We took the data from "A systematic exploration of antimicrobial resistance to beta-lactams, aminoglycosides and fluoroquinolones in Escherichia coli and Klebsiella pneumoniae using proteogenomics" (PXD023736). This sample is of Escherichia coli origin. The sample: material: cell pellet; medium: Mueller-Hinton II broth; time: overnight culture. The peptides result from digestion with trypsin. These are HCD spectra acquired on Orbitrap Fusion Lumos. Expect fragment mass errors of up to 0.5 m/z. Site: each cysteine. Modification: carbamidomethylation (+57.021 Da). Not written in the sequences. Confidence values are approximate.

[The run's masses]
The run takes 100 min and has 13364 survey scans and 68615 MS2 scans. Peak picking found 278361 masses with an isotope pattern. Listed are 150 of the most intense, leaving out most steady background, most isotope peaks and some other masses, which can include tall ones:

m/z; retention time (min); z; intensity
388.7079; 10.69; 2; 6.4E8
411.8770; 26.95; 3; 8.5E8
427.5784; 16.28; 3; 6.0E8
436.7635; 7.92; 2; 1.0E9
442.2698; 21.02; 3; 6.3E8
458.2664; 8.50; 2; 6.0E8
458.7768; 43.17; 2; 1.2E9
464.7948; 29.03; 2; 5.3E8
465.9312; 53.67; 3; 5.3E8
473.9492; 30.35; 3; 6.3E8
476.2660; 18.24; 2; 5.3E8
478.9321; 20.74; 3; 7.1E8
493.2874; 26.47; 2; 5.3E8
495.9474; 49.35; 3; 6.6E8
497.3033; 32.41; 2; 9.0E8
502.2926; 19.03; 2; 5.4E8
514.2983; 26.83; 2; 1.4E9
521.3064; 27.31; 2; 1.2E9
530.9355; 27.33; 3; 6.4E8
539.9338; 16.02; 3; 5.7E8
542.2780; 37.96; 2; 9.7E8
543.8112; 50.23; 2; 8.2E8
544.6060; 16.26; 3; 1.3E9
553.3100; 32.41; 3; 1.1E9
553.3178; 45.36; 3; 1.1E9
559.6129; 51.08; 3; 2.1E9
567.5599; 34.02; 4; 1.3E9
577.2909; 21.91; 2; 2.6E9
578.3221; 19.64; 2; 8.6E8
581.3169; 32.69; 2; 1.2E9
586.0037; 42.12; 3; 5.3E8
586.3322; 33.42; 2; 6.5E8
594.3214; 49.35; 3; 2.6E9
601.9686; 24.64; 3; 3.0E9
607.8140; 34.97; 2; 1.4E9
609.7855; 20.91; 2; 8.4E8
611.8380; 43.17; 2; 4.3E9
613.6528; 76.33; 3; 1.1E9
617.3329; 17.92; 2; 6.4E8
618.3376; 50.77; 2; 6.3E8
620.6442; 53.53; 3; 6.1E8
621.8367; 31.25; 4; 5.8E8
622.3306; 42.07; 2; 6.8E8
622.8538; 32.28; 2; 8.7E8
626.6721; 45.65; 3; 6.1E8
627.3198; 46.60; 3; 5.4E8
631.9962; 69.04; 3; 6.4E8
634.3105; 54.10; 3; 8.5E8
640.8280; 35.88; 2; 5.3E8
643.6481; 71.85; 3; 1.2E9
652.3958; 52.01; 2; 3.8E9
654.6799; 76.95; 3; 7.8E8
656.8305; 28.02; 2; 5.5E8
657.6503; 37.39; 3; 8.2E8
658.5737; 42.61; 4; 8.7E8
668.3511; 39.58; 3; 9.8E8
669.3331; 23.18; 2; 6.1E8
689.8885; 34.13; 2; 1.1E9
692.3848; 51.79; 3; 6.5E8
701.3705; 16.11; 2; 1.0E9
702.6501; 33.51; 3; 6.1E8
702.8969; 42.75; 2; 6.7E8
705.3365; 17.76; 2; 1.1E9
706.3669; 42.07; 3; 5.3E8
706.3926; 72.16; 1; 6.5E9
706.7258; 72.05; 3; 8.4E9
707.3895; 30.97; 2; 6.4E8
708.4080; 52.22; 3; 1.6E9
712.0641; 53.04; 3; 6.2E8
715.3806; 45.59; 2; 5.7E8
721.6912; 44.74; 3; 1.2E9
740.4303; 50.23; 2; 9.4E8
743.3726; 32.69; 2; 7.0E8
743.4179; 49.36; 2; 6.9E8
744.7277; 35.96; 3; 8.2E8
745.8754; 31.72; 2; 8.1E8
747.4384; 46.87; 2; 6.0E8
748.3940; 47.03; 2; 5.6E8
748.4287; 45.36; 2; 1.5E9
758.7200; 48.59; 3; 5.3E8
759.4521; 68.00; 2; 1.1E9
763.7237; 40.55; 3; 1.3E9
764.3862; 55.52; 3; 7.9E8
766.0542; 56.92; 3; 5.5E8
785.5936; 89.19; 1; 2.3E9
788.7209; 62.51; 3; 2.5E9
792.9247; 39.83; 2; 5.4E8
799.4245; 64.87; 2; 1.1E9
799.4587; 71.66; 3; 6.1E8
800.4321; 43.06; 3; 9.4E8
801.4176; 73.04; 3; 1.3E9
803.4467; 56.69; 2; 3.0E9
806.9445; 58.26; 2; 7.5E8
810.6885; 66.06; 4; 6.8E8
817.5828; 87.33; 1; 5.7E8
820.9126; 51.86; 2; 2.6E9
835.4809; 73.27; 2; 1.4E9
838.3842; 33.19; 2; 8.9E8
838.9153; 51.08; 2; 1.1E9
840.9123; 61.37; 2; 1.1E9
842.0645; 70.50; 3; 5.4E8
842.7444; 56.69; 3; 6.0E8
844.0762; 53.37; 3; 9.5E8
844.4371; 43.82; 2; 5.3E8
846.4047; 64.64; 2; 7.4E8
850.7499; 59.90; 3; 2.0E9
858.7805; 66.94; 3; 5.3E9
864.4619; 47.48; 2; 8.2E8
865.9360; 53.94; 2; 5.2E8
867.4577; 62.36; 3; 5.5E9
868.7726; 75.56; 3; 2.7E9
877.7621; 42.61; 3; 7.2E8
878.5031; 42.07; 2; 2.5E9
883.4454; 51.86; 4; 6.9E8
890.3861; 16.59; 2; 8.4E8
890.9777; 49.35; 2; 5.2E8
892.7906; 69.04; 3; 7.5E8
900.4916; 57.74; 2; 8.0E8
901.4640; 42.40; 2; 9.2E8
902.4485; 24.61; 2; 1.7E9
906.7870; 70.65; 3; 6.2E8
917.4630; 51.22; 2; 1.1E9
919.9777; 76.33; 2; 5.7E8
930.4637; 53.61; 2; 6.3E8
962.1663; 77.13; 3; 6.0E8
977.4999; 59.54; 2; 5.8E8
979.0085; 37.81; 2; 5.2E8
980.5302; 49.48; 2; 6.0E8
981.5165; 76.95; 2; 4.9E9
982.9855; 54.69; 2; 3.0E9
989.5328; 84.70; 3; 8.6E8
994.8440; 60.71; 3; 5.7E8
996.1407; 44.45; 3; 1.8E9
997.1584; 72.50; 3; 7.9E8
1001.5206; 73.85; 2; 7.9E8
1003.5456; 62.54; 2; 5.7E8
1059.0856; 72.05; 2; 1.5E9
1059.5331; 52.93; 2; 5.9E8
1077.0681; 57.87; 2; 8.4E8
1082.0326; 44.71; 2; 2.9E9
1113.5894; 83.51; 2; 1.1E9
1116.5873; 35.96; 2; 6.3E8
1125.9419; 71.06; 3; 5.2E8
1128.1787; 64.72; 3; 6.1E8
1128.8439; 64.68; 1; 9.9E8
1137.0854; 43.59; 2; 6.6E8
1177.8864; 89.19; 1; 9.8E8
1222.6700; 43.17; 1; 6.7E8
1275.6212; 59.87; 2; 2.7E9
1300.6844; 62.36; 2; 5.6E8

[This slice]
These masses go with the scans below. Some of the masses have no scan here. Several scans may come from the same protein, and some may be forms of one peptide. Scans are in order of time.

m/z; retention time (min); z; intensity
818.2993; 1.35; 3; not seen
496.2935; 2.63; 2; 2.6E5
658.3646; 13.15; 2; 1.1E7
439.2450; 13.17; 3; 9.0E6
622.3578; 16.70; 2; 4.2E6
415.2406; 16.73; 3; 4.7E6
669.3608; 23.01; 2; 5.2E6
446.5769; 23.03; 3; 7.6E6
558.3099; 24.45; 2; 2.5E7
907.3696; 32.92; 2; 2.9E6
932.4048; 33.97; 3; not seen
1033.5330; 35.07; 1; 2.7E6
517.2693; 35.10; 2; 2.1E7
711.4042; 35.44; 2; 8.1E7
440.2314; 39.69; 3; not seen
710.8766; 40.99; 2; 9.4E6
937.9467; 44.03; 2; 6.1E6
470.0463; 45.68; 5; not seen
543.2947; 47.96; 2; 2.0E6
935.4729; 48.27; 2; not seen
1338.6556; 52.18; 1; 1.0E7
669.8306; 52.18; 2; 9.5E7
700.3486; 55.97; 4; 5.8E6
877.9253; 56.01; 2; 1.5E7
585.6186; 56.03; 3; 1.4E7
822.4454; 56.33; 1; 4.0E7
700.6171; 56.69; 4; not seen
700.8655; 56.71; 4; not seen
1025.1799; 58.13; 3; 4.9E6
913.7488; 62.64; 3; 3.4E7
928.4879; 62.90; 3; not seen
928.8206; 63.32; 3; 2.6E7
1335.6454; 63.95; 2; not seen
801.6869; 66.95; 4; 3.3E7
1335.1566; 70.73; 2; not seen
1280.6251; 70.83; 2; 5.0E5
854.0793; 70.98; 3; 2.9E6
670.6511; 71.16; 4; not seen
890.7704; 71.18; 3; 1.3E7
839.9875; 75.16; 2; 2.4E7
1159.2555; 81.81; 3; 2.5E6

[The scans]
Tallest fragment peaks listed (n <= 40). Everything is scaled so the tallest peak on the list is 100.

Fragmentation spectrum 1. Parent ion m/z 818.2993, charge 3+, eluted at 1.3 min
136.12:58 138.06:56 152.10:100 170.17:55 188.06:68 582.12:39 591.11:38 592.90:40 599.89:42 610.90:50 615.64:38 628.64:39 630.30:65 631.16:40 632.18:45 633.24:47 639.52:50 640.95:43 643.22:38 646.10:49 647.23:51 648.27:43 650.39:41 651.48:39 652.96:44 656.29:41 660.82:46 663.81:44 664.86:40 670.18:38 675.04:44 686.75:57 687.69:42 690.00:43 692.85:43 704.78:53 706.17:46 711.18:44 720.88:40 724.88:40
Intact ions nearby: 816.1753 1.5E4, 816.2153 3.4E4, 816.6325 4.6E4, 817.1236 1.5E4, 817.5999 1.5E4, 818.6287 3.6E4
Candidate: no peptide assigned

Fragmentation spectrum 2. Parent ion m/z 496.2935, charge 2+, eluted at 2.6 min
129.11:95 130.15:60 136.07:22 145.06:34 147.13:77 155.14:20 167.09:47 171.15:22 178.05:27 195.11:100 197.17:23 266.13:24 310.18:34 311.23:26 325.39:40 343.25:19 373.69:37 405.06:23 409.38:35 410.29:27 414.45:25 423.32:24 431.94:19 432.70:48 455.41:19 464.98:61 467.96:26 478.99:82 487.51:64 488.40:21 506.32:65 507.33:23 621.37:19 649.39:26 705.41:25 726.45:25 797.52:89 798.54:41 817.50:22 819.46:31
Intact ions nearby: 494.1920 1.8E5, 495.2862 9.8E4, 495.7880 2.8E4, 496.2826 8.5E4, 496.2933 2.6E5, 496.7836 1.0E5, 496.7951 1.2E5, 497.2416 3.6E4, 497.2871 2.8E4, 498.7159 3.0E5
Candidate: GHAQRVPVK
Chance of being right: 99%
From: Glyceraldehyde-3-phosphate dehydrogenase C (gapC, P58072)
Fragment annotation:
129.11: y1-H2O
147.13: y1
167.09: a2
178.05: b2-NH3
195.11: b2
266.13: b3
325.39: b6^2
343.25: y3
373.69: b7^2
423.32: b8^2
467.96: y8^2
487.51: parent-H2O^2
621.37: a6
649.39: b6
726.45: y6
797.52: y7
798.54: y7 13C
817.50: a8

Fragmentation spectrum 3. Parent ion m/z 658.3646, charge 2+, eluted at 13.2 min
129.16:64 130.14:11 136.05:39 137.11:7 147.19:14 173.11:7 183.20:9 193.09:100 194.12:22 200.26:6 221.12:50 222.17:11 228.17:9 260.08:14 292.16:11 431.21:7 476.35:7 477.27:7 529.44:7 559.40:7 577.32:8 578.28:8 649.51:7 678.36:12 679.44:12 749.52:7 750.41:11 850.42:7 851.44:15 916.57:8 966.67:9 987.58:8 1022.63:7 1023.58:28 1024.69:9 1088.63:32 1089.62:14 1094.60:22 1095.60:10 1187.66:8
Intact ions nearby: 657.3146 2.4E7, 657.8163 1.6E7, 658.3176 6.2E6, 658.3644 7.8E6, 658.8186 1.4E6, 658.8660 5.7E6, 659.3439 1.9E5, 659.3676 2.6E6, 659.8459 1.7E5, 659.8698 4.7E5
Candidate: KVTAEEVNNALK
Chance of being right: 99%
From: Glyceraldehyde-3-phosphate dehydrogenase C (gapC, P58072)
Fragment annotation:
129.16: y1-H2O
147.19: y1
200.26: a2
228.17: b2
260.08: y2
529.44: b5
559.40: y5
649.51: parent-H2O^2
916.57: y8
987.58: y9
1088.63: y10
1089.62: y10 13C
1187.66: y11

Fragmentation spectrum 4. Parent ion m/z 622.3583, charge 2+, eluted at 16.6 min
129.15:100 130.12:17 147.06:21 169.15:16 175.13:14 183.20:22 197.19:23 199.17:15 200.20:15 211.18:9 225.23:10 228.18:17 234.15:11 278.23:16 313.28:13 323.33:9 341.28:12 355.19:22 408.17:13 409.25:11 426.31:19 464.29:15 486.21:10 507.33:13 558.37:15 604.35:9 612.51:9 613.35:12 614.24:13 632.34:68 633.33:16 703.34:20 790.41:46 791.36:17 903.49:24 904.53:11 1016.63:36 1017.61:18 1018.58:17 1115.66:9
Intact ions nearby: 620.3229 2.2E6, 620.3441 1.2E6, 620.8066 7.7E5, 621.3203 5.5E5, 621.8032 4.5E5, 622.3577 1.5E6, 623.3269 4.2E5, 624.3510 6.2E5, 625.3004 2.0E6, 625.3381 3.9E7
Candidate: KVLISAPAGEMK
Chance of being right: 99%
From: Glyceraldehyde-3-phosphate dehydrogenase C (gapC, P58072)
Fragment annotation:
129.15: y1-H2O
147.06: y1
211.18: b2-NH3
228.18: b2
278.23: y2
313.28: a3
323.33: b3-H2O
341.28: b3
426.31: a4
464.29: y4
558.37: y11^2
612.51: b6
613.35: parent-H2O^2
632.34: y6
633.33: y6 13C
703.34: y7
790.41: y8
791.36: y8 13C
903.49: y9
904.53: y9 13C
1016.63: y10
1017.61: y10 13C
1115.66: y11

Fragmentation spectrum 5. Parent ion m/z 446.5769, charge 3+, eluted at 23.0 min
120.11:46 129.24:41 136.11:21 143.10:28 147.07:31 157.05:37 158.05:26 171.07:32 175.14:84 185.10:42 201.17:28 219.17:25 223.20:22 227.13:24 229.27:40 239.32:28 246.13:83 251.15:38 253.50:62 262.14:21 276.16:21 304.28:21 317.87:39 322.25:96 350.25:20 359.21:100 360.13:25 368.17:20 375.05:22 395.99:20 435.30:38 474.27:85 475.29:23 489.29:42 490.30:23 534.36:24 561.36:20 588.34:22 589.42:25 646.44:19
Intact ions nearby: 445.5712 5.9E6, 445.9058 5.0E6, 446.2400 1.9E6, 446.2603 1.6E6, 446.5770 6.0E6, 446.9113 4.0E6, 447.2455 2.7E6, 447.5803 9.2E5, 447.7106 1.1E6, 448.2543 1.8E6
Candidate: ALHLVDNTDIAR
Chance of being right: 99%
From: Formate hydrogenlyase subunit 2 (hycB, P0AAK1)
Fragment annotation:
157.05: a2 or y1-H2O
175.14: y1
185.10: b2
246.13: y2
304.28: b3-H2O
322.25: b3
359.21: y3
360.13: y3 13C
435.30: b4
474.27: y4
475.29: y4 13C
534.36: b5

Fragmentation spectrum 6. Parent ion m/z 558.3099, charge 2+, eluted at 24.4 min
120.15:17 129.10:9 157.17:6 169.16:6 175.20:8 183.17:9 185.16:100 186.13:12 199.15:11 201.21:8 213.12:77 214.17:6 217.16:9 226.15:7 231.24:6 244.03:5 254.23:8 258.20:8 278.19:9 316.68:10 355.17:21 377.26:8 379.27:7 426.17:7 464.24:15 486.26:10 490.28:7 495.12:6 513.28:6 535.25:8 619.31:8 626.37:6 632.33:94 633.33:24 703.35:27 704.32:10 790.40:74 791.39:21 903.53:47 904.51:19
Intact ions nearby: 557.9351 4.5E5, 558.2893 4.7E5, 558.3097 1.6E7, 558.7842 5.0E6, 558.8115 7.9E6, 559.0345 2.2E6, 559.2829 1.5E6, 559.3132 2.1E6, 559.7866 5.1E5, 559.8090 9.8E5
Compared with scan 4, the neutral mass is about 128.10 Da lighter. Recurring here: scan 4's y2, y4, y6, y7, y8 and y9. Moved by the same mass: that scan's b3 to 213.12 (b2 here).
Candidate: VLISAPAGEMK
Chance of being right: 99%
From: Glyceraldehyde-3-phosphate dehydrogenase C (gapC, P58072)
Fragment annotation:
129.10: y1-H2O
185.16: a2
213.12: b2
278.19: y2
316.68: y6^2
464.24: y4
535.25: y5
632.33: y6
633.33: y6 13C
703.35: y7
704.32: y7 13C
790.40: y8
791.39: y8 13C
903.53: y9
904.51: y9 13C

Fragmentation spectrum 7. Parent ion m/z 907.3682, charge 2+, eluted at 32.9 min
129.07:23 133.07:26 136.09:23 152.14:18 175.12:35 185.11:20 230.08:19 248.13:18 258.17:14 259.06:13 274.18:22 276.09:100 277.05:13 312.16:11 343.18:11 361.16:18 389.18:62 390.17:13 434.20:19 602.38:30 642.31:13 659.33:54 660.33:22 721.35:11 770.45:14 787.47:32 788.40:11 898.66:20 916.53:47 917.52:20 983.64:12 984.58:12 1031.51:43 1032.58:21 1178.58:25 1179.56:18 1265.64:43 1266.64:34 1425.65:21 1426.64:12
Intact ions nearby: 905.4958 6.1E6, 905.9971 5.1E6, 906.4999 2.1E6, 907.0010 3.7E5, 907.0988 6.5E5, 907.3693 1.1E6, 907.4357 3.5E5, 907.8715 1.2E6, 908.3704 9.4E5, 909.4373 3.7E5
Candidate: CDLCSFDEQGPACVR
Chance of being right: 99%
From: Formate hydrogenlyase subunit 2 (hycB, P0AAK1)
Fragment annotation:
133.07: a1
175.12: y1
248.13: a2
258.17: b2-H2O
274.18: y2
276.09: b2
361.16: a3
389.18: b3
390.17: b3 13C
434.20: y3
602.38: y5
642.31: y6-NH3
659.33: y6
660.33: y6 13C
770.45: y7-NH3
787.47: y7
788.40: y7 13C
898.66: parent-H2O^2
916.53: y8
917.52: y8 13C
1031.51: y9
1032.58: y9 13C
1178.58: y10
1179.56: y10 13C
1265.64: y11
1266.64: y11 13C
1425.65: y12
1426.64: y12 13C

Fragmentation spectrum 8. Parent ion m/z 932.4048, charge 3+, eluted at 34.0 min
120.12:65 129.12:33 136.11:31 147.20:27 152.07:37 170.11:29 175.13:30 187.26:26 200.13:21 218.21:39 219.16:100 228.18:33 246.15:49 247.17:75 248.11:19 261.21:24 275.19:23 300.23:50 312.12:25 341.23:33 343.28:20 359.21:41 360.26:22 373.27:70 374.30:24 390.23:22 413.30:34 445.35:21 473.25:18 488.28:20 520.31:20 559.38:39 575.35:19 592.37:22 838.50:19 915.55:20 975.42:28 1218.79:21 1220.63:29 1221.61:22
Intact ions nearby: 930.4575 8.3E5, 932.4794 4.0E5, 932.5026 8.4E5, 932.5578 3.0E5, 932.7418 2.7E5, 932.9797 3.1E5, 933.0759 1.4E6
Candidate: FVIADSTLCIGCHTCEAACSETHR
Chance of being right: 90%
From: Formate hydrogenlyase subunit 2 (hycB, P0AAK1)
Fragment annotation:
120.12: immonium F
175.13: y1
219.16: a2
247.17: b2
312.12: y2
413.30: y3
559.38: y14^3
838.50: y14^2
1218.79: y21^2
1220.63: y10
1221.61: y10 13C

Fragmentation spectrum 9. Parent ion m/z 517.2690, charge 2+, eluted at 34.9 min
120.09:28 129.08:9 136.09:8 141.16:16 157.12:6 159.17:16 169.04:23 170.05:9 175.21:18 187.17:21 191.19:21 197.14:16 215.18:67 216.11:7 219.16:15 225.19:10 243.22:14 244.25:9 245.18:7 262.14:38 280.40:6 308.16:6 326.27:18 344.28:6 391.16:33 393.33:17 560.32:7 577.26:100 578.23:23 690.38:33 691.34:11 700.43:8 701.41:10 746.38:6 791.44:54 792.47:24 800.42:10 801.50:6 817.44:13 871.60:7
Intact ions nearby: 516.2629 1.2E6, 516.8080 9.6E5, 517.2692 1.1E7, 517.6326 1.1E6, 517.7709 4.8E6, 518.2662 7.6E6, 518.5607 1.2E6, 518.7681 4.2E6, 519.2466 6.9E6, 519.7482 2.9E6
Candidate: ELTLWESR
Chance of being right: 99%
From: Stringent starvation protein A (sspA, P0ACA5)
Fragment annotation:
157.12: y1-H2O
159.17: immonium W
175.21: y1
215.18: a2
225.19: b2-H2O
243.22: b2
262.14: y2
280.40: y4-H2O^2
326.27: b3-H2O
344.28: b3
391.16: y3
560.32: y4-NH3
577.26: y4
578.23: y4 13C
690.38: y5
691.34: y5 13C
791.44: y6
792.47: y6 13C

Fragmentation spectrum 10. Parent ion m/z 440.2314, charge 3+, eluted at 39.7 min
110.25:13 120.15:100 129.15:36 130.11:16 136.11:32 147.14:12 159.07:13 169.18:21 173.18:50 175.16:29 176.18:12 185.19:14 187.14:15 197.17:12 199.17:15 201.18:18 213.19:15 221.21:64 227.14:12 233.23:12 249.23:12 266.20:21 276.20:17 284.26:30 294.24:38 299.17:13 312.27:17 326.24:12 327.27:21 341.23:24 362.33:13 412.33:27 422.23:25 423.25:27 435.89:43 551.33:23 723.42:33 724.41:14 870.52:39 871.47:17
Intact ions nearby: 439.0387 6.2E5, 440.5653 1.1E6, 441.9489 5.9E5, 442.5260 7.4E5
Candidate: TFSLFGDKFTR
Chance of being right: 99%
From: Valine--pyruvate aminotransferase (avtA, P09053)
Fragment annotation:
120.15: immonium F
175.16: y1
221.21: a2
249.23: b2
276.20: y2
327.27: b6^2
362.33: y6^2
423.25: y3
435.89: y7^2
551.33: y4
723.42: y6
724.41: y6 13C
870.52: y7
871.47: y7 13C

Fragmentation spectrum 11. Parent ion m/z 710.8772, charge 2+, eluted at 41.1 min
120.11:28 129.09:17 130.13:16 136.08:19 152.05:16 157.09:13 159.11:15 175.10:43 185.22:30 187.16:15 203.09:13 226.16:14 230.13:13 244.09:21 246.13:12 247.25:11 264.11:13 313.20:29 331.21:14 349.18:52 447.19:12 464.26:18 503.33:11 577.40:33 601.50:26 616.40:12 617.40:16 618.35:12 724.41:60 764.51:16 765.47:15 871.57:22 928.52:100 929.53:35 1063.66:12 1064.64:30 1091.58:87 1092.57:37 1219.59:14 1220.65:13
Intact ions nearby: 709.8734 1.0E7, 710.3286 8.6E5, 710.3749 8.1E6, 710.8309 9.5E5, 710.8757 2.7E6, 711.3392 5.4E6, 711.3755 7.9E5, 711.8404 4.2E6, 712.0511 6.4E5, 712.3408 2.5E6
Candidate: unassigned

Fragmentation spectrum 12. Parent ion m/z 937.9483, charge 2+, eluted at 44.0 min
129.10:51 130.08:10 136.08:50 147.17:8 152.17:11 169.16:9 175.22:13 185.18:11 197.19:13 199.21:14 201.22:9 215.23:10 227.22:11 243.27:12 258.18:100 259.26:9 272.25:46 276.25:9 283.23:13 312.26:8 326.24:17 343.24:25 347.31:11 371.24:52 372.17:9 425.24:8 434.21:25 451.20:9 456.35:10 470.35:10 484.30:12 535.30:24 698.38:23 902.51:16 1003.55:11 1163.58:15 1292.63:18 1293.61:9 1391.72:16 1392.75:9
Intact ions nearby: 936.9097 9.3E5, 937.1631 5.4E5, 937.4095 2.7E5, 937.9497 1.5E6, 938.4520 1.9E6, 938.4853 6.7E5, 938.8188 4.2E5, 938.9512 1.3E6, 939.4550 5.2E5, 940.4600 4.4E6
Candidate: GAEIIVECTGFYTSAEK
Chance of being right: 99%
From: Glyceraldehyde-3-phosphate dehydrogenase C (gapC, P58072)
Fragment annotation:
129.10: b2
136.08: immonium Y
147.17: y1
258.18: b3
276.25: y2
343.24: a4
347.31: y3
371.24: b4
372.17: b4 13C
434.21: y4
456.35: a5
484.30: b5
535.30: y5
698.38: y6
902.51: y8
1003.55: y9
1163.58: y10
1292.63: y11
1293.61: y11 13C
1391.72: y12
1392.75: y12 13C

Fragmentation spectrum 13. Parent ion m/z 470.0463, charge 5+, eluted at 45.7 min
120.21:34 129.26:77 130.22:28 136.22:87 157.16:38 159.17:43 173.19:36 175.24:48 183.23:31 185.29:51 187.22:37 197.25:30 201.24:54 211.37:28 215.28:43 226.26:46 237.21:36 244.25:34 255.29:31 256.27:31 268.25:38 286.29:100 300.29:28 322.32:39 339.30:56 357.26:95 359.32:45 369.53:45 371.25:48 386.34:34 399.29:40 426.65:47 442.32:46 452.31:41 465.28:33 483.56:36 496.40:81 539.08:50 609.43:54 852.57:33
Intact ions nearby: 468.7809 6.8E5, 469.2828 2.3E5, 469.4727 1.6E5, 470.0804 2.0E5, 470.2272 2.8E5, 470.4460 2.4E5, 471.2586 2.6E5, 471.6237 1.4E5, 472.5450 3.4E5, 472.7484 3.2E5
Candidate: EHHWVTYAEVEIDKLHALR
Chance of being right: 99%
From: Dihydroneopterin triphosphate 2'-epimerase (folX, P0AC21)
Fragment annotation:
136.22: immonium Y
157.16: y1-H2O
159.17: immonium W
175.24: y1
359.32: y3
496.40: y4
609.43: y5
852.57: y7

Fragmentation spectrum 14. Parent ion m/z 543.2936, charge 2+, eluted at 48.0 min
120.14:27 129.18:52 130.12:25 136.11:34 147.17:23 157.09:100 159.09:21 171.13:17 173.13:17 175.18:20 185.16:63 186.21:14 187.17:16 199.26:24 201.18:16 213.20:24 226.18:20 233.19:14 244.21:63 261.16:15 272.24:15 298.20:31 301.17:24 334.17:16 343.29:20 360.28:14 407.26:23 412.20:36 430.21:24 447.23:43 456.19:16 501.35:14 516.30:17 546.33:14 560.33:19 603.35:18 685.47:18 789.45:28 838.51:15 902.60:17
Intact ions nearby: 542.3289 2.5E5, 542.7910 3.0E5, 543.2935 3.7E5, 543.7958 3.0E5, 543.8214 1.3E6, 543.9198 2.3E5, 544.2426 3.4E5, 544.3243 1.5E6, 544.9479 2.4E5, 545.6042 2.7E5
Candidate: RADKPSAGAGR
Chance of being right: 45%
Close rivals: LLSPEVANDK [25%]; something unlisted [30%]
From: Membrane-associated protein UidC (uidC, Q47706), if the peptide is right
Fragment annotation under the best match:
129.18: a1
157.09: y1-H2O
175.18: y1
343.29: b3
360.28: y4
456.19: b10^2 or y10-H2O^2

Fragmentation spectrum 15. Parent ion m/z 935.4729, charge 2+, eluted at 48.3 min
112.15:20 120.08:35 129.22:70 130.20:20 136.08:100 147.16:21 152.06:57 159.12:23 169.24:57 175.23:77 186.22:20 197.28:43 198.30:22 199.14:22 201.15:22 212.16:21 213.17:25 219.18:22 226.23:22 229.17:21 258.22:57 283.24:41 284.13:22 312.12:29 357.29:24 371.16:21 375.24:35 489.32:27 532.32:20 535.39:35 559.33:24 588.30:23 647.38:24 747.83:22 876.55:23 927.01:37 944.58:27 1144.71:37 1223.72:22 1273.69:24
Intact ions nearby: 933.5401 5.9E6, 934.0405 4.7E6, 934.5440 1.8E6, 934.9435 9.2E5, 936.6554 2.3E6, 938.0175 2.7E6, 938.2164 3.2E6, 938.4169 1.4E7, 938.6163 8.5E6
Candidate: VFERDSFLASLTEAER
Chance of being right: 90%
From: Stringent starvation protein A (sspA, P0ACA5)
Fragment annotation:
120.08: immonium F
175.23: y1
219.18: a2
229.17: b2-H2O
357.29: y3-H2O
375.24: y3
532.32: b4
588.30: y5-NH3
647.38: b5
747.83: y13^2
876.55: y8
1223.72: y11

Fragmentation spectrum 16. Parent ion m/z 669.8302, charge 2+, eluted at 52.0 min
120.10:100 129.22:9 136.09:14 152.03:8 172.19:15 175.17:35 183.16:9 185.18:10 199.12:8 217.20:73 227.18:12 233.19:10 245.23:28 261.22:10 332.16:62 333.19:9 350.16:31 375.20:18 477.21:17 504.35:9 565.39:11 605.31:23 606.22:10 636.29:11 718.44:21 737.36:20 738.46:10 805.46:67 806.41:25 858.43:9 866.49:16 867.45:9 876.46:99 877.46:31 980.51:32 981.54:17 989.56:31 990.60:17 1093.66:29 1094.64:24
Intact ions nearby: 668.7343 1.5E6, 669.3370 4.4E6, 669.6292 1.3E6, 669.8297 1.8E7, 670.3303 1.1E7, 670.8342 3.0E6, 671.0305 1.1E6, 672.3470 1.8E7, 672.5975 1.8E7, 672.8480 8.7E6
Compared with scan 15, this peptide measures about 531.29 Da lighter. The peaks in common include that scan's y1, y3 and y8.
Candidate: DSFLASLTEAER
Chance of being right: 99%
From: Stringent starvation protein A (sspA, P0ACA5)
Fragment annotation:
120.10: immonium F
175.17: y1
185.18: b2-H2O
332.16: b3-H2O
350.16: b3
375.20: y3
504.35: y4
605.31: y5
606.22: y5 13C
718.44: y6
805.46: y7
806.41: y7 13C
858.43: y8-H2O
876.46: y8
877.46: y8 13C
989.56: y9
990.60: y9 13C

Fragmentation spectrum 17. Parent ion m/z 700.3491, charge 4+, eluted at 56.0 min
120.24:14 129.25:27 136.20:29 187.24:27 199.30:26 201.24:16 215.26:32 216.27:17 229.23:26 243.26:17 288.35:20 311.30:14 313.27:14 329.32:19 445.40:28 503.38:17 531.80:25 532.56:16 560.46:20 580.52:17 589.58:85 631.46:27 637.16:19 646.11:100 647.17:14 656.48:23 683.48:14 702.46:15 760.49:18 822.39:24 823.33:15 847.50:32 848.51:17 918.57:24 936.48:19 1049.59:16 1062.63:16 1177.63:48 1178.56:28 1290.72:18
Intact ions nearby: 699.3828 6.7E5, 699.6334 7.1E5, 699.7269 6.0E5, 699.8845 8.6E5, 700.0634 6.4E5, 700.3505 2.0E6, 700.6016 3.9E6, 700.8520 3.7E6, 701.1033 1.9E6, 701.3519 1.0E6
Candidate: IEKDWYTLMNTIIN(+0.98)GSASEADAARK
Chance of being right: 99%
From: Stringent starvation protein A (sspA, P0ACA5)
Fragment annotation:
129.25: y1-H2O
136.20: immonium Y
215.26: a2
243.26: b2
445.40: y4
503.38: y10^2
531.80: y11^2
560.46: y5
580.52: y12-H2O^2
589.58: y12^2
631.46: y6
646.11: y13^2
702.46: y14^2
760.49: y7
847.50: y8
848.51: y8 13C
918.57: y9
936.48: b7
1049.59: b8
1062.63: y11
1177.63: y12 or b21^2
1290.72: y13

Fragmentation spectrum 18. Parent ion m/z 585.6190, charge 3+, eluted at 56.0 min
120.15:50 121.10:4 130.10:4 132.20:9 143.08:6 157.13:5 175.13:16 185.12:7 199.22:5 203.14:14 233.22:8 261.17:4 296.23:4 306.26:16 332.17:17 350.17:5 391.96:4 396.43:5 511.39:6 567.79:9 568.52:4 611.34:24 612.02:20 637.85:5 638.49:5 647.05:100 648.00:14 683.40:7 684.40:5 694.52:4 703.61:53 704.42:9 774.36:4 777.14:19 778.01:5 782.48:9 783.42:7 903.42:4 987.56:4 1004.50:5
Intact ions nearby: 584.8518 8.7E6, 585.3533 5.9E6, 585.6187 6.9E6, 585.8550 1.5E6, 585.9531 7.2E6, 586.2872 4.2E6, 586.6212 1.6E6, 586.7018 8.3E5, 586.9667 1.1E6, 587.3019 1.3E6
Candidate: DSFLASLTEAEREMR
Chance of being right: 99%
From: Stringent starvation protein A (sspA, P0ACA5)
Fragment annotation:
120.15: immonium F
157.13: y1-H2O
175.13: y1
185.12: b2-H2O
203.14: b2
296.23: y4^2
306.26: y2
332.17: b3-H2O
350.17: b3
396.43: y6^2
511.39: y8^2
567.79: y9^2
611.34: y10^2
637.85: y11-H2O^2
647.05: y11^2
694.52: y12-H2O^2
703.61: y12^2
774.36: y6-NH3
777.14: y13^2
903.42: y7-NH3
1004.50: y8-NH3

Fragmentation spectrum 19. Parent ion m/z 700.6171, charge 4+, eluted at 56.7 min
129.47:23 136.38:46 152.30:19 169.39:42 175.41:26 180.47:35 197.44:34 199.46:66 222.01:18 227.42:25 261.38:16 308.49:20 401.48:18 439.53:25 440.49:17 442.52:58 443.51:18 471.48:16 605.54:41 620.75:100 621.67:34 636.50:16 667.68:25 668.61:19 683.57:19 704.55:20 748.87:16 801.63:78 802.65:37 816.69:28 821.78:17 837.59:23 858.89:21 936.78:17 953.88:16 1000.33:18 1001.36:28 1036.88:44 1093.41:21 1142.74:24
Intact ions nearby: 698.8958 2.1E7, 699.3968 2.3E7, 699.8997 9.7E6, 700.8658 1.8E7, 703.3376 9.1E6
Candidate: IIM(+15.99)EYLDERFPHPPLMPVYPVAR
Chance of being right: 85%
Close rivals: IIMEYLDERFPHPPLM(+15.99)PVYPVAR [5%]
From: Stringent starvation protein A (sspA, P0ACA5)
Fragment annotation under the best match:
136.38: immonium Y
175.41: y1
199.46: a2
222.01: y4^2
227.42: b2
401.48: y7^2
442.52: y4
443.51: y4 13C
605.54: y5
620.75: y11^2
636.50: y16^3
704.55: y6
801.63: y7
802.65: y7 13C
858.89: y21^3
953.88: y16^2
1000.33: b16^2
1142.74: y10

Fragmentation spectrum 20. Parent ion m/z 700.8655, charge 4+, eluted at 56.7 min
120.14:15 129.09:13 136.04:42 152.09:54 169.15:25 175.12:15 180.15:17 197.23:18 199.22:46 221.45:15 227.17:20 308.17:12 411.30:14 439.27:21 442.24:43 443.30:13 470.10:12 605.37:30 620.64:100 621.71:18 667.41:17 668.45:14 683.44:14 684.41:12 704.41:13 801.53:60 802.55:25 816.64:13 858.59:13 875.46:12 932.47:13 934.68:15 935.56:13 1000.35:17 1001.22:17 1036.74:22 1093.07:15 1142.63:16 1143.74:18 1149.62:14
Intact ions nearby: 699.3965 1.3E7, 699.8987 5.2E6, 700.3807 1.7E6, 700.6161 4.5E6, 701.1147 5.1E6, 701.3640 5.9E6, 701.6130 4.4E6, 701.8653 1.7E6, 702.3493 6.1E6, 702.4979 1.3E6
Candidate: IIM(+15.99)EYLDERFPHPPLMPVYPVAR selected as M+1
Chance of being right: 40%
Close rivals: something unlisted [60%]
From: Stringent starvation protein A (sspA, P0ACA5), if the peptide is right
Fragment annotation:
120.14: immonium F
136.04: immonium Y
175.12: y1
199.22: a2
227.17: b2
442.24: y4
443.30: y4 13C
605.37: y5
620.64: y11^2
704.41: y6
801.53: y7
802.55: y7 13C
858.59: y21^3
932.47: y8
934.68: b15^2
1000.35: b16^2
1142.63: y10

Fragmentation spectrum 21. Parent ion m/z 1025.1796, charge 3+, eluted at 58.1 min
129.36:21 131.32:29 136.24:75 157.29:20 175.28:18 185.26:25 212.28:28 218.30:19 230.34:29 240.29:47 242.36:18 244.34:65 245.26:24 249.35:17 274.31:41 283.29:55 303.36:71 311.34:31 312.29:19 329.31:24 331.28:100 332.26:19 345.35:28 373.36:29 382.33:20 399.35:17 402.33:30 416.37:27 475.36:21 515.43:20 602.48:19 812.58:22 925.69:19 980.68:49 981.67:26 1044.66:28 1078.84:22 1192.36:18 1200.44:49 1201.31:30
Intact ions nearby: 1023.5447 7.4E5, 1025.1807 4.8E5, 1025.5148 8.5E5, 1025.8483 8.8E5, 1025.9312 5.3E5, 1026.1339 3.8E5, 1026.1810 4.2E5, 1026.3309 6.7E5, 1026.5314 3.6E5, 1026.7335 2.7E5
Candidate: LCGIACPFGAIEFSGSRPLDIPANANTPK
Chance of being right: 90%
From: Formate hydrogenlyase subunit 2 (hycB, P0AAK1)
Fragment annotation:
230.34: y4^2
244.34: y2
274.31: b2
303.36: a3
331.28: b3
345.35: y3
416.37: a4
515.43: b5
812.58: y8
925.69: y9
1200.44: y23^2

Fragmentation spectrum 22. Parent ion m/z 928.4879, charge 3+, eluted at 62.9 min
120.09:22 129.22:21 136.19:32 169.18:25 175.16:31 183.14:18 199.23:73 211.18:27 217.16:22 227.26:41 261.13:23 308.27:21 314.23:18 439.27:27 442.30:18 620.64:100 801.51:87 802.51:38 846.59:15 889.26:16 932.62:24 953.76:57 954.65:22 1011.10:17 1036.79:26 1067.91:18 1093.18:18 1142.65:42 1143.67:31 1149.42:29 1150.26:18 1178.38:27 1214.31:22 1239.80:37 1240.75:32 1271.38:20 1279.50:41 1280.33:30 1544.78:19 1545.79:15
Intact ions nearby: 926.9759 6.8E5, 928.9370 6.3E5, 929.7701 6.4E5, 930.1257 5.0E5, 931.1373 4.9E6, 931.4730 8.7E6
Relative to scan 19, this peptide measures about 16.00 Da lighter. The peaks in common include that scan's b2, y1, y4, y7, y10, y11^2 and y16^2.
Candidate: IIMEYLDERFPHPPLMPVYPVAR
Chance of being right: 99%
From: Stringent starvation protein A (sspA, P0ACA5)
Fragment annotation:
120.09: immonium F
136.19: immonium Y
175.16: y1
199.23: a2
227.26: b2
442.30: y4
620.64: y11^2
801.51: y7
802.51: y7 13C
889.26: y15^2
932.62: y8
953.76: y16^2
1011.10: y17^2
1067.91: y18^2
1142.65: y10
1143.67: y10 13C
1149.42: y19^2
1239.80: y11
1240.75: y11 13C
1279.50: y21^2
1544.78: b12
1545.79: b12 13C

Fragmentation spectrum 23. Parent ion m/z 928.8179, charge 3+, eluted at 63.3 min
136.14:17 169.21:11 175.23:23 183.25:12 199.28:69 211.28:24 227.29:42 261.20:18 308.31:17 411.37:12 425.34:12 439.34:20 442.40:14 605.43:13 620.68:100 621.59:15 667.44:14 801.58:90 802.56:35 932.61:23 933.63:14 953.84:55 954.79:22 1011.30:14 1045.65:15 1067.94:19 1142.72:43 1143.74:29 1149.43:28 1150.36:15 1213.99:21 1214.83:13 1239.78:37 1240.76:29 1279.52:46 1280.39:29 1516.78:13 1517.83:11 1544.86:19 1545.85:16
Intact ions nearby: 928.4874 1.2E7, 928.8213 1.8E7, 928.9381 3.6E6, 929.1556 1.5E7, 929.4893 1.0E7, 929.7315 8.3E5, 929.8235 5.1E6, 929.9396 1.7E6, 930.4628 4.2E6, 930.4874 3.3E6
Candidate: IIMEYLDERFPHPPLMPVYPVAR selected as M+1
Chance of being right: 65%
Close rivals: IIMEYLDER(+0.98)FPHPPLMPVYPVAR [5%]; something unlisted [30%]
From: Stringent starvation protein A (sspA, P0ACA5), if the peptide is right
Fragment annotation under the best match:
136.14: immonium Y
175.23: y1
199.28: a2
227.29: b2
425.34: y4-NH3
442.40: y4
605.43: y5
620.68: y11^2
801.58: y7
802.56: y7 13C
932.61: y8
933.63: y8 13C
953.84: y16^2
1011.30: y17^2
1045.65: y9
1067.94: y18^2
1142.72: y10
1143.74: y10 13C
1149.43: y19^2
1213.99: y20^2
1239.78: y11
1240.76: y11 13C
1279.52: y21^2
1544.86: b12
1545.85: b12 13C

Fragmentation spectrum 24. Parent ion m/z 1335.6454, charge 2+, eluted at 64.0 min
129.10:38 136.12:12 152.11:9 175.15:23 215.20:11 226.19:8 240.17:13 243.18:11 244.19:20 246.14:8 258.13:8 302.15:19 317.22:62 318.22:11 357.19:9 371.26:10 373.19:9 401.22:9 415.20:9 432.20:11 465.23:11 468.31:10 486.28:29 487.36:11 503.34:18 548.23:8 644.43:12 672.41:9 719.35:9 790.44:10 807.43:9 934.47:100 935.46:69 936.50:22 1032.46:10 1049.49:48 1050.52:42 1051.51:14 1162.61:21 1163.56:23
Against scan 17, the neutral mass is about 128.09 Da lighter. Shared peaks include scan 17's b2 and b7. Moved by the same mass: that scan's y4 to 317.22 (y3 here), y5 to 432.20 (y4 here), y6 to 503.34 (y5 here), y8 to 719.35 (y7 here), y9 to 790.44 (y8 here).
Candidate: IEKDWYTLMNTIIN(+0.98)GSASEADAAR
Chance of being right: 95%
From: Stringent starvation protein A (sspA, P0ACA5)
Fragment annotation:
136.12: immonium Y
175.15: y1
215.20: a2
226.19: b2-NH3
243.18: b2
246.14: y2
317.22: y3
371.26: b3
415.20: y4-NH3
432.20: y4
468.31: b4-H2O
486.28: b4
487.36: b4 13C
503.34: y5
644.43: a5
672.41: b5
719.35: y7
790.44: y8
807.43: a6
934.47: y10
935.46: y10 13C
936.50: b7
1032.46: y11-NH3 or b8-NH3
1049.49: y11
1162.61: y12 or b9-H2O
1163.56: b9-NH3

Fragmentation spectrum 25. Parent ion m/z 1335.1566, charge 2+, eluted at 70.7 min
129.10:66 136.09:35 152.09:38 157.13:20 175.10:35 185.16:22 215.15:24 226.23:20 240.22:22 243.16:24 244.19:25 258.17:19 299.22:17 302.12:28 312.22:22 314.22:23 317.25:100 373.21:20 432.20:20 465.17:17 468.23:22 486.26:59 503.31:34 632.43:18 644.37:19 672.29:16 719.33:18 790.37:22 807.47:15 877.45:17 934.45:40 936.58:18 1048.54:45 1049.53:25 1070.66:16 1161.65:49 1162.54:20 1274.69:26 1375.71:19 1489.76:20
Compared with scan 24, this peptide measures about 0.98 Da lighter. Shared peaks include scan 24's b7, y1, y3, y4, y5, y7, y8 and y10.
Candidate: IEKDWYTLMNTIINGSASEADAAR
Chance of being right: 90%
From: Stringent starvation protein A (sspA, P0ACA5)
Fragment annotation:
136.09: immonium Y
157.13: y1-H2O
175.10: y1
215.15: a2
243.16: b2
299.22: y3-H2O
317.25: y3
432.20: y4
468.23: b4-H2O
486.26: b4
503.31: y5
632.43: y6
644.37: a5
672.29: b5
719.33: y7
790.37: y8
807.47: a6
877.45: y9
934.45: y10
936.58: b7
1048.54: y11
1049.53: b8
1161.65: y12
1274.69: y13
1375.71: y14
1489.76: y15

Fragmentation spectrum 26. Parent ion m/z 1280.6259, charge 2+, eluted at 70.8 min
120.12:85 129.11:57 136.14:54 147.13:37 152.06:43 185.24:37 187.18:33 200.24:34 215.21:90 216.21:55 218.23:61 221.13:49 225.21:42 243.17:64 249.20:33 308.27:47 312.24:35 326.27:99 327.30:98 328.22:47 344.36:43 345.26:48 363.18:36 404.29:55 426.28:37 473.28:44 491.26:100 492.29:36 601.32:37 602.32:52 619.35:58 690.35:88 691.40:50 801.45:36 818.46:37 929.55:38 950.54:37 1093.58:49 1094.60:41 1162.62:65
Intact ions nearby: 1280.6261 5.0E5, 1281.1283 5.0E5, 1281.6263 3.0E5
Candidate: ELTFNTDFGDLTLFQQAQSGEAK
Chance of being right: 90%
From: Formate hydrogenlyase subunit 2 (hycB, P0AAK1)
Fragment annotation:
120.12: immonium F
129.11: y1-H2O
147.13: y1
215.21: a2
218.23: y2
225.21: b2-H2O
243.17: b2
344.36: b3
404.29: y4
491.26: y5 or b4
619.35: y6
690.35: y7
691.40: y7 13C
818.46: y8
1093.58: y10
1094.60: y10 13C

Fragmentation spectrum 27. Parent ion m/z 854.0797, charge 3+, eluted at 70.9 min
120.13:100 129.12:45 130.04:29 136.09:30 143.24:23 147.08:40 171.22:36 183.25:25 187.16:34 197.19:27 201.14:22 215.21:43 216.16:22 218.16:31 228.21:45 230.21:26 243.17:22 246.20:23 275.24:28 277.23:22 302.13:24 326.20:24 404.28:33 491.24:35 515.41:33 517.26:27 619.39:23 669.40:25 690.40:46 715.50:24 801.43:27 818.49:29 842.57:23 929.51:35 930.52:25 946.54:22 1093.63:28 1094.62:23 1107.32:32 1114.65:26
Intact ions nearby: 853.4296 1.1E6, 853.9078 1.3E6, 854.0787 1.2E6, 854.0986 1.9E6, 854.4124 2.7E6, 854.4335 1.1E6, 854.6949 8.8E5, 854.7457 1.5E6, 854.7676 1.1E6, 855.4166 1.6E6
The same neutral mass as scan 26, in a different charge state and at about the same time. Shared peaks include scan 26's b2, y1, y2, y4, y6, y7, y8 and y10.
Candidate: ELTFNTDFGDLTLFQQAQSGEAK
Chance of being right: 99%
From: Formate hydrogenlyase subunit 2 (hycB, P0AAK1)
Fragment annotation:
120.13: immonium F
129.12: y1-H2O
147.08: y1
201.14: y2-NH3
215.21: a2
218.16: y2
243.17: b2
246.20: y5^2 or b4^2
326.20: b3-H2O
404.28: y4
491.24: y5 or b4
619.39: y6
690.40: y7
801.43: y8-NH3
818.49: y8
929.51: y9-NH3
930.52: y9-NH3 13C
946.54: y9
1093.63: y10
1094.62: y10 13C
1107.32: b20^2

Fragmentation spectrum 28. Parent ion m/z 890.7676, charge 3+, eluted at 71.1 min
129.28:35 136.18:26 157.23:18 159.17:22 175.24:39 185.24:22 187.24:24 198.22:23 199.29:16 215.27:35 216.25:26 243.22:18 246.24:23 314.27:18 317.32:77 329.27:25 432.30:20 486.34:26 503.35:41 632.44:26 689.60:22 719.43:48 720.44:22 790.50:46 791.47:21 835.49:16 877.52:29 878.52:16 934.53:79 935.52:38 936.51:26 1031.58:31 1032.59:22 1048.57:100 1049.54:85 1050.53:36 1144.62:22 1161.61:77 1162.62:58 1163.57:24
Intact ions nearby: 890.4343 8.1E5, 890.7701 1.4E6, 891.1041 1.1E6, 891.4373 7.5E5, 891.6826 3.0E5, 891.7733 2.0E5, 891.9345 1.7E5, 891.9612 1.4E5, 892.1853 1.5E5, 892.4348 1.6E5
Candidate: IEKDWYTLMNTIINGSASEADAAR selected as M+1
Chance of being right: 60%
Close rivals: IEKDWYTLMN(+0.98)TIINGSASEADAAR [25%]; something unlisted [15%]
From: Stringent starvation protein A (sspA, P0ACA5)
Fragment annotation under the best match:
136.18: immonium Y
157.23: y1-H2O
159.17: immonium W
175.24: y1
215.27: a2
243.22: b2
246.24: y2
317.32: y3
432.30: y4
486.34: b4
503.35: y5
632.44: y6
719.43: y7
720.44: y7 13C
790.50: y8
791.47: y8 13C
835.49: b6
877.52: y9
878.52: y9 13C
934.53: y10
935.52: y10 13C
1031.58: b8-H2O or y11-NH3
1048.57: y11
1144.62: y12-NH3
1161.61: y12
1162.62: y12 13C

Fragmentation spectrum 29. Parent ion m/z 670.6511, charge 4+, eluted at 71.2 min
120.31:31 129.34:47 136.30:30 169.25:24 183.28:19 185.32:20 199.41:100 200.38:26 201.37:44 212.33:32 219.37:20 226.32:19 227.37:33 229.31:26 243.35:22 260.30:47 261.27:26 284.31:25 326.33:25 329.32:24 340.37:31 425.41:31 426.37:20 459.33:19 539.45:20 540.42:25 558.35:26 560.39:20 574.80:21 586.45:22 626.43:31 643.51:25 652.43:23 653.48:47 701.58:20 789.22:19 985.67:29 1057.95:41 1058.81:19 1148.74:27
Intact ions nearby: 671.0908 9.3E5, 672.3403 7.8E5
Candidate: LLPNKPVEVIDSLLYGKVDGLGVLK
Chance of being right: 90%
From: PTS system N,N'-diacetylchitobiose-specific EIIB component (chbB, P69830)
Fragment annotation:
136.30: immonium Y
199.41: a2
227.37: b2
243.35: y2-NH3
260.30: y2
459.33: y13^3
586.45: y6
653.48: b12^2
701.58: y7
789.22: y15^2
985.67: y10
1057.95: y20^2
1148.74: y11

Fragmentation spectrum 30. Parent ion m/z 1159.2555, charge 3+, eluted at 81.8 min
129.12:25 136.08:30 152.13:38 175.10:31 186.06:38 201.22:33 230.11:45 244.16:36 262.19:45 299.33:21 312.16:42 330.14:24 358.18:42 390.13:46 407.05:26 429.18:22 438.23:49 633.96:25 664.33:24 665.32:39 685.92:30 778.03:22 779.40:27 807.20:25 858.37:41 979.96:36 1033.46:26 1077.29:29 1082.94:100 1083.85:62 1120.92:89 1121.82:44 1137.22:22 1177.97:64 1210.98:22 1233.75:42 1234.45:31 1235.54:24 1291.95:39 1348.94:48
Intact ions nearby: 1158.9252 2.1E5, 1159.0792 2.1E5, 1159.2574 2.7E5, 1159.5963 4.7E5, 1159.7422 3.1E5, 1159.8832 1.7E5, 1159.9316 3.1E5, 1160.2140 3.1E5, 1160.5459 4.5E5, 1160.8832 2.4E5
Candidate: DNPPQDLIDLNPN(+0.98)QSVPTLVDRELTLWESR
Chance of being right: 15%
Close rivals: DNPPQDLIDLNPNQSVPTLVDRELTLWESR selected as M+1 [10%]; DNPPQDLIDLNPNQ(+0.98)SVPTLVDRELTLWESR [5%]; DNPPQDLIDLN(+0.98)PNQSVPTLVDRELTLWESR [5%]; something unlisted [65%]
From: Stringent starvation protein A (sspA, P0ACA5), if the peptide is right
Fragment annotation under the best match:
175.10: y1
230.11: b2
262.19: y2
299.33: a3
407.05: b4-NH3
1033.46: y8
1082.94: y28^3
1120.92: y19^2 or y29^3
1177.97: y20^2
1234.45: y21^2
1291.95: y22^2
1348.94: y23^2

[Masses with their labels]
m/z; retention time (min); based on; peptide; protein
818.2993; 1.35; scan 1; unassigned; -
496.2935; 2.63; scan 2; GHAQRVPVK; gapC
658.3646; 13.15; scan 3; KVTAEEVNNALK; gapC
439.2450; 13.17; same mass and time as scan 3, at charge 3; KVTAEEVNNALK; gapC
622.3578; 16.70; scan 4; KVLISAPAGEMK; gapC
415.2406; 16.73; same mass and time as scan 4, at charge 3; KVLISAPAGEMK; gapC
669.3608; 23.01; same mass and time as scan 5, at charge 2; ALHLVDNTDIAR; hycB
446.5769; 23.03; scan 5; ALHLVDNTDIAR; hycB
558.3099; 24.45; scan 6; VLISAPAGEMK; gapC
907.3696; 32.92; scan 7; CDLCSFDEQGPACVR; hycB
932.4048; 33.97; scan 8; FVIADSTLCIGCHTCEAACSETHR; hycB
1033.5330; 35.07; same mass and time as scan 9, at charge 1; ELTLWESR; sspA
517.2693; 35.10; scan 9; ELTLWESR; sspA
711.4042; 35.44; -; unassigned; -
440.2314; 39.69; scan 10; TFSLFGDKFTR; avtA
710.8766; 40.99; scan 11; unassigned; -
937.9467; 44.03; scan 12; GAEIIVECTGFYTSAEK; gapC
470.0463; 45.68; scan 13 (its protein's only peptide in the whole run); EHHWVTYAEVEIDKLHALR; folX (rests on one peptide)
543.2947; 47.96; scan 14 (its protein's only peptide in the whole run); RADKPSAGAGR (only a guess); uidC, if the peptide is right (rests on one peptide)
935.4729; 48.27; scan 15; VFERDSFLASLTEAER; sspA
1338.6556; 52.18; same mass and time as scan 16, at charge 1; DSFLASLTEAER; sspA
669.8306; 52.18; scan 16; DSFLASLTEAER; sspA
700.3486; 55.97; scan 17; IEKDWYTLMNTIIN(+0.98)GSASEADAARK; sspA
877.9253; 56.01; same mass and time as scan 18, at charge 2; DSFLASLTEAEREMR; sspA
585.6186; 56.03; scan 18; DSFLASLTEAEREMR; sspA
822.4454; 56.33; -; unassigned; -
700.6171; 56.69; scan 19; IIM(+15.99)EYLDERFPHPPLMPVYPVAR (site uncertain); sspA
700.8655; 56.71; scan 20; IIM(+15.99)EYLDERFPHPPLMPVYPVAR selected as M+1 (only a guess); sspA, if the peptide is right
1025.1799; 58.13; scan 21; LCGIACPFGAIEFSGSRPLDIPANANTPK; hycB
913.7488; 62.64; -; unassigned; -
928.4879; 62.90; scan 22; IIMEYLDERFPHPPLMPVYPVAR; sspA
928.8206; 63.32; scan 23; IIMEYLDERFPHPPLMPVYPVAR selected as M+1 (uncertain); sspA, if the peptide is right
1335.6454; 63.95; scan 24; IEKDWYTLMNTIIN(+0.98)GSASEADAAR; sspA
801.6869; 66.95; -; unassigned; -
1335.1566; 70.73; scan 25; IEKDWYTLMNTIINGSASEADAAR; sspA
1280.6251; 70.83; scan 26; ELTFNTDFGDLTLFQQAQSGEAK; hycB
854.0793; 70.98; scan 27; ELTFNTDFGDLTLFQQAQSGEAK; hycB
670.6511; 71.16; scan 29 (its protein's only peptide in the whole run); LLPNKPVEVIDSLLYGKVDGLGVLK; chbB (rests on one peptide)
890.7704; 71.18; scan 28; IEKDWYTLMNTIINGSASEADAAR selected as M+1 (modification uncertain); sspA
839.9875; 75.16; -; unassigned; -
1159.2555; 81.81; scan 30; DNPPQDLIDLNPN(+0.98)QSVPTLVDRELTLWESR (only a guess); sspA, if the peptide is right

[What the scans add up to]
- Scans 2, 3, 4, 6 and 12: 5 peptides of Glyceraldehyde-3-phosphate dehydrogenase C (gapC, P58072). These scans cover residues 89-105, 116-127, 228-236 and 250-261 of its 333 residues.
- Scans 5, 7, 8, 21, 26 and 27: 5 peptides of Formate hydrogenlyase subunit 2 (hycB, P0AAK1). These scans cover residues 4-27, 87-115, 143-157, 163-174 and 181-203 of its 203 residues.
- Scans 9, 15, 16, 17, 18, 19, 22, 24, 25 and 28: 7 peptides of Stringent starvation protein A (sspA, P0ACA5). These scans cover residues 66-96, 106-130 and 190-208 of its 212 residues. Scans 20, 23 and 30 may belong here too.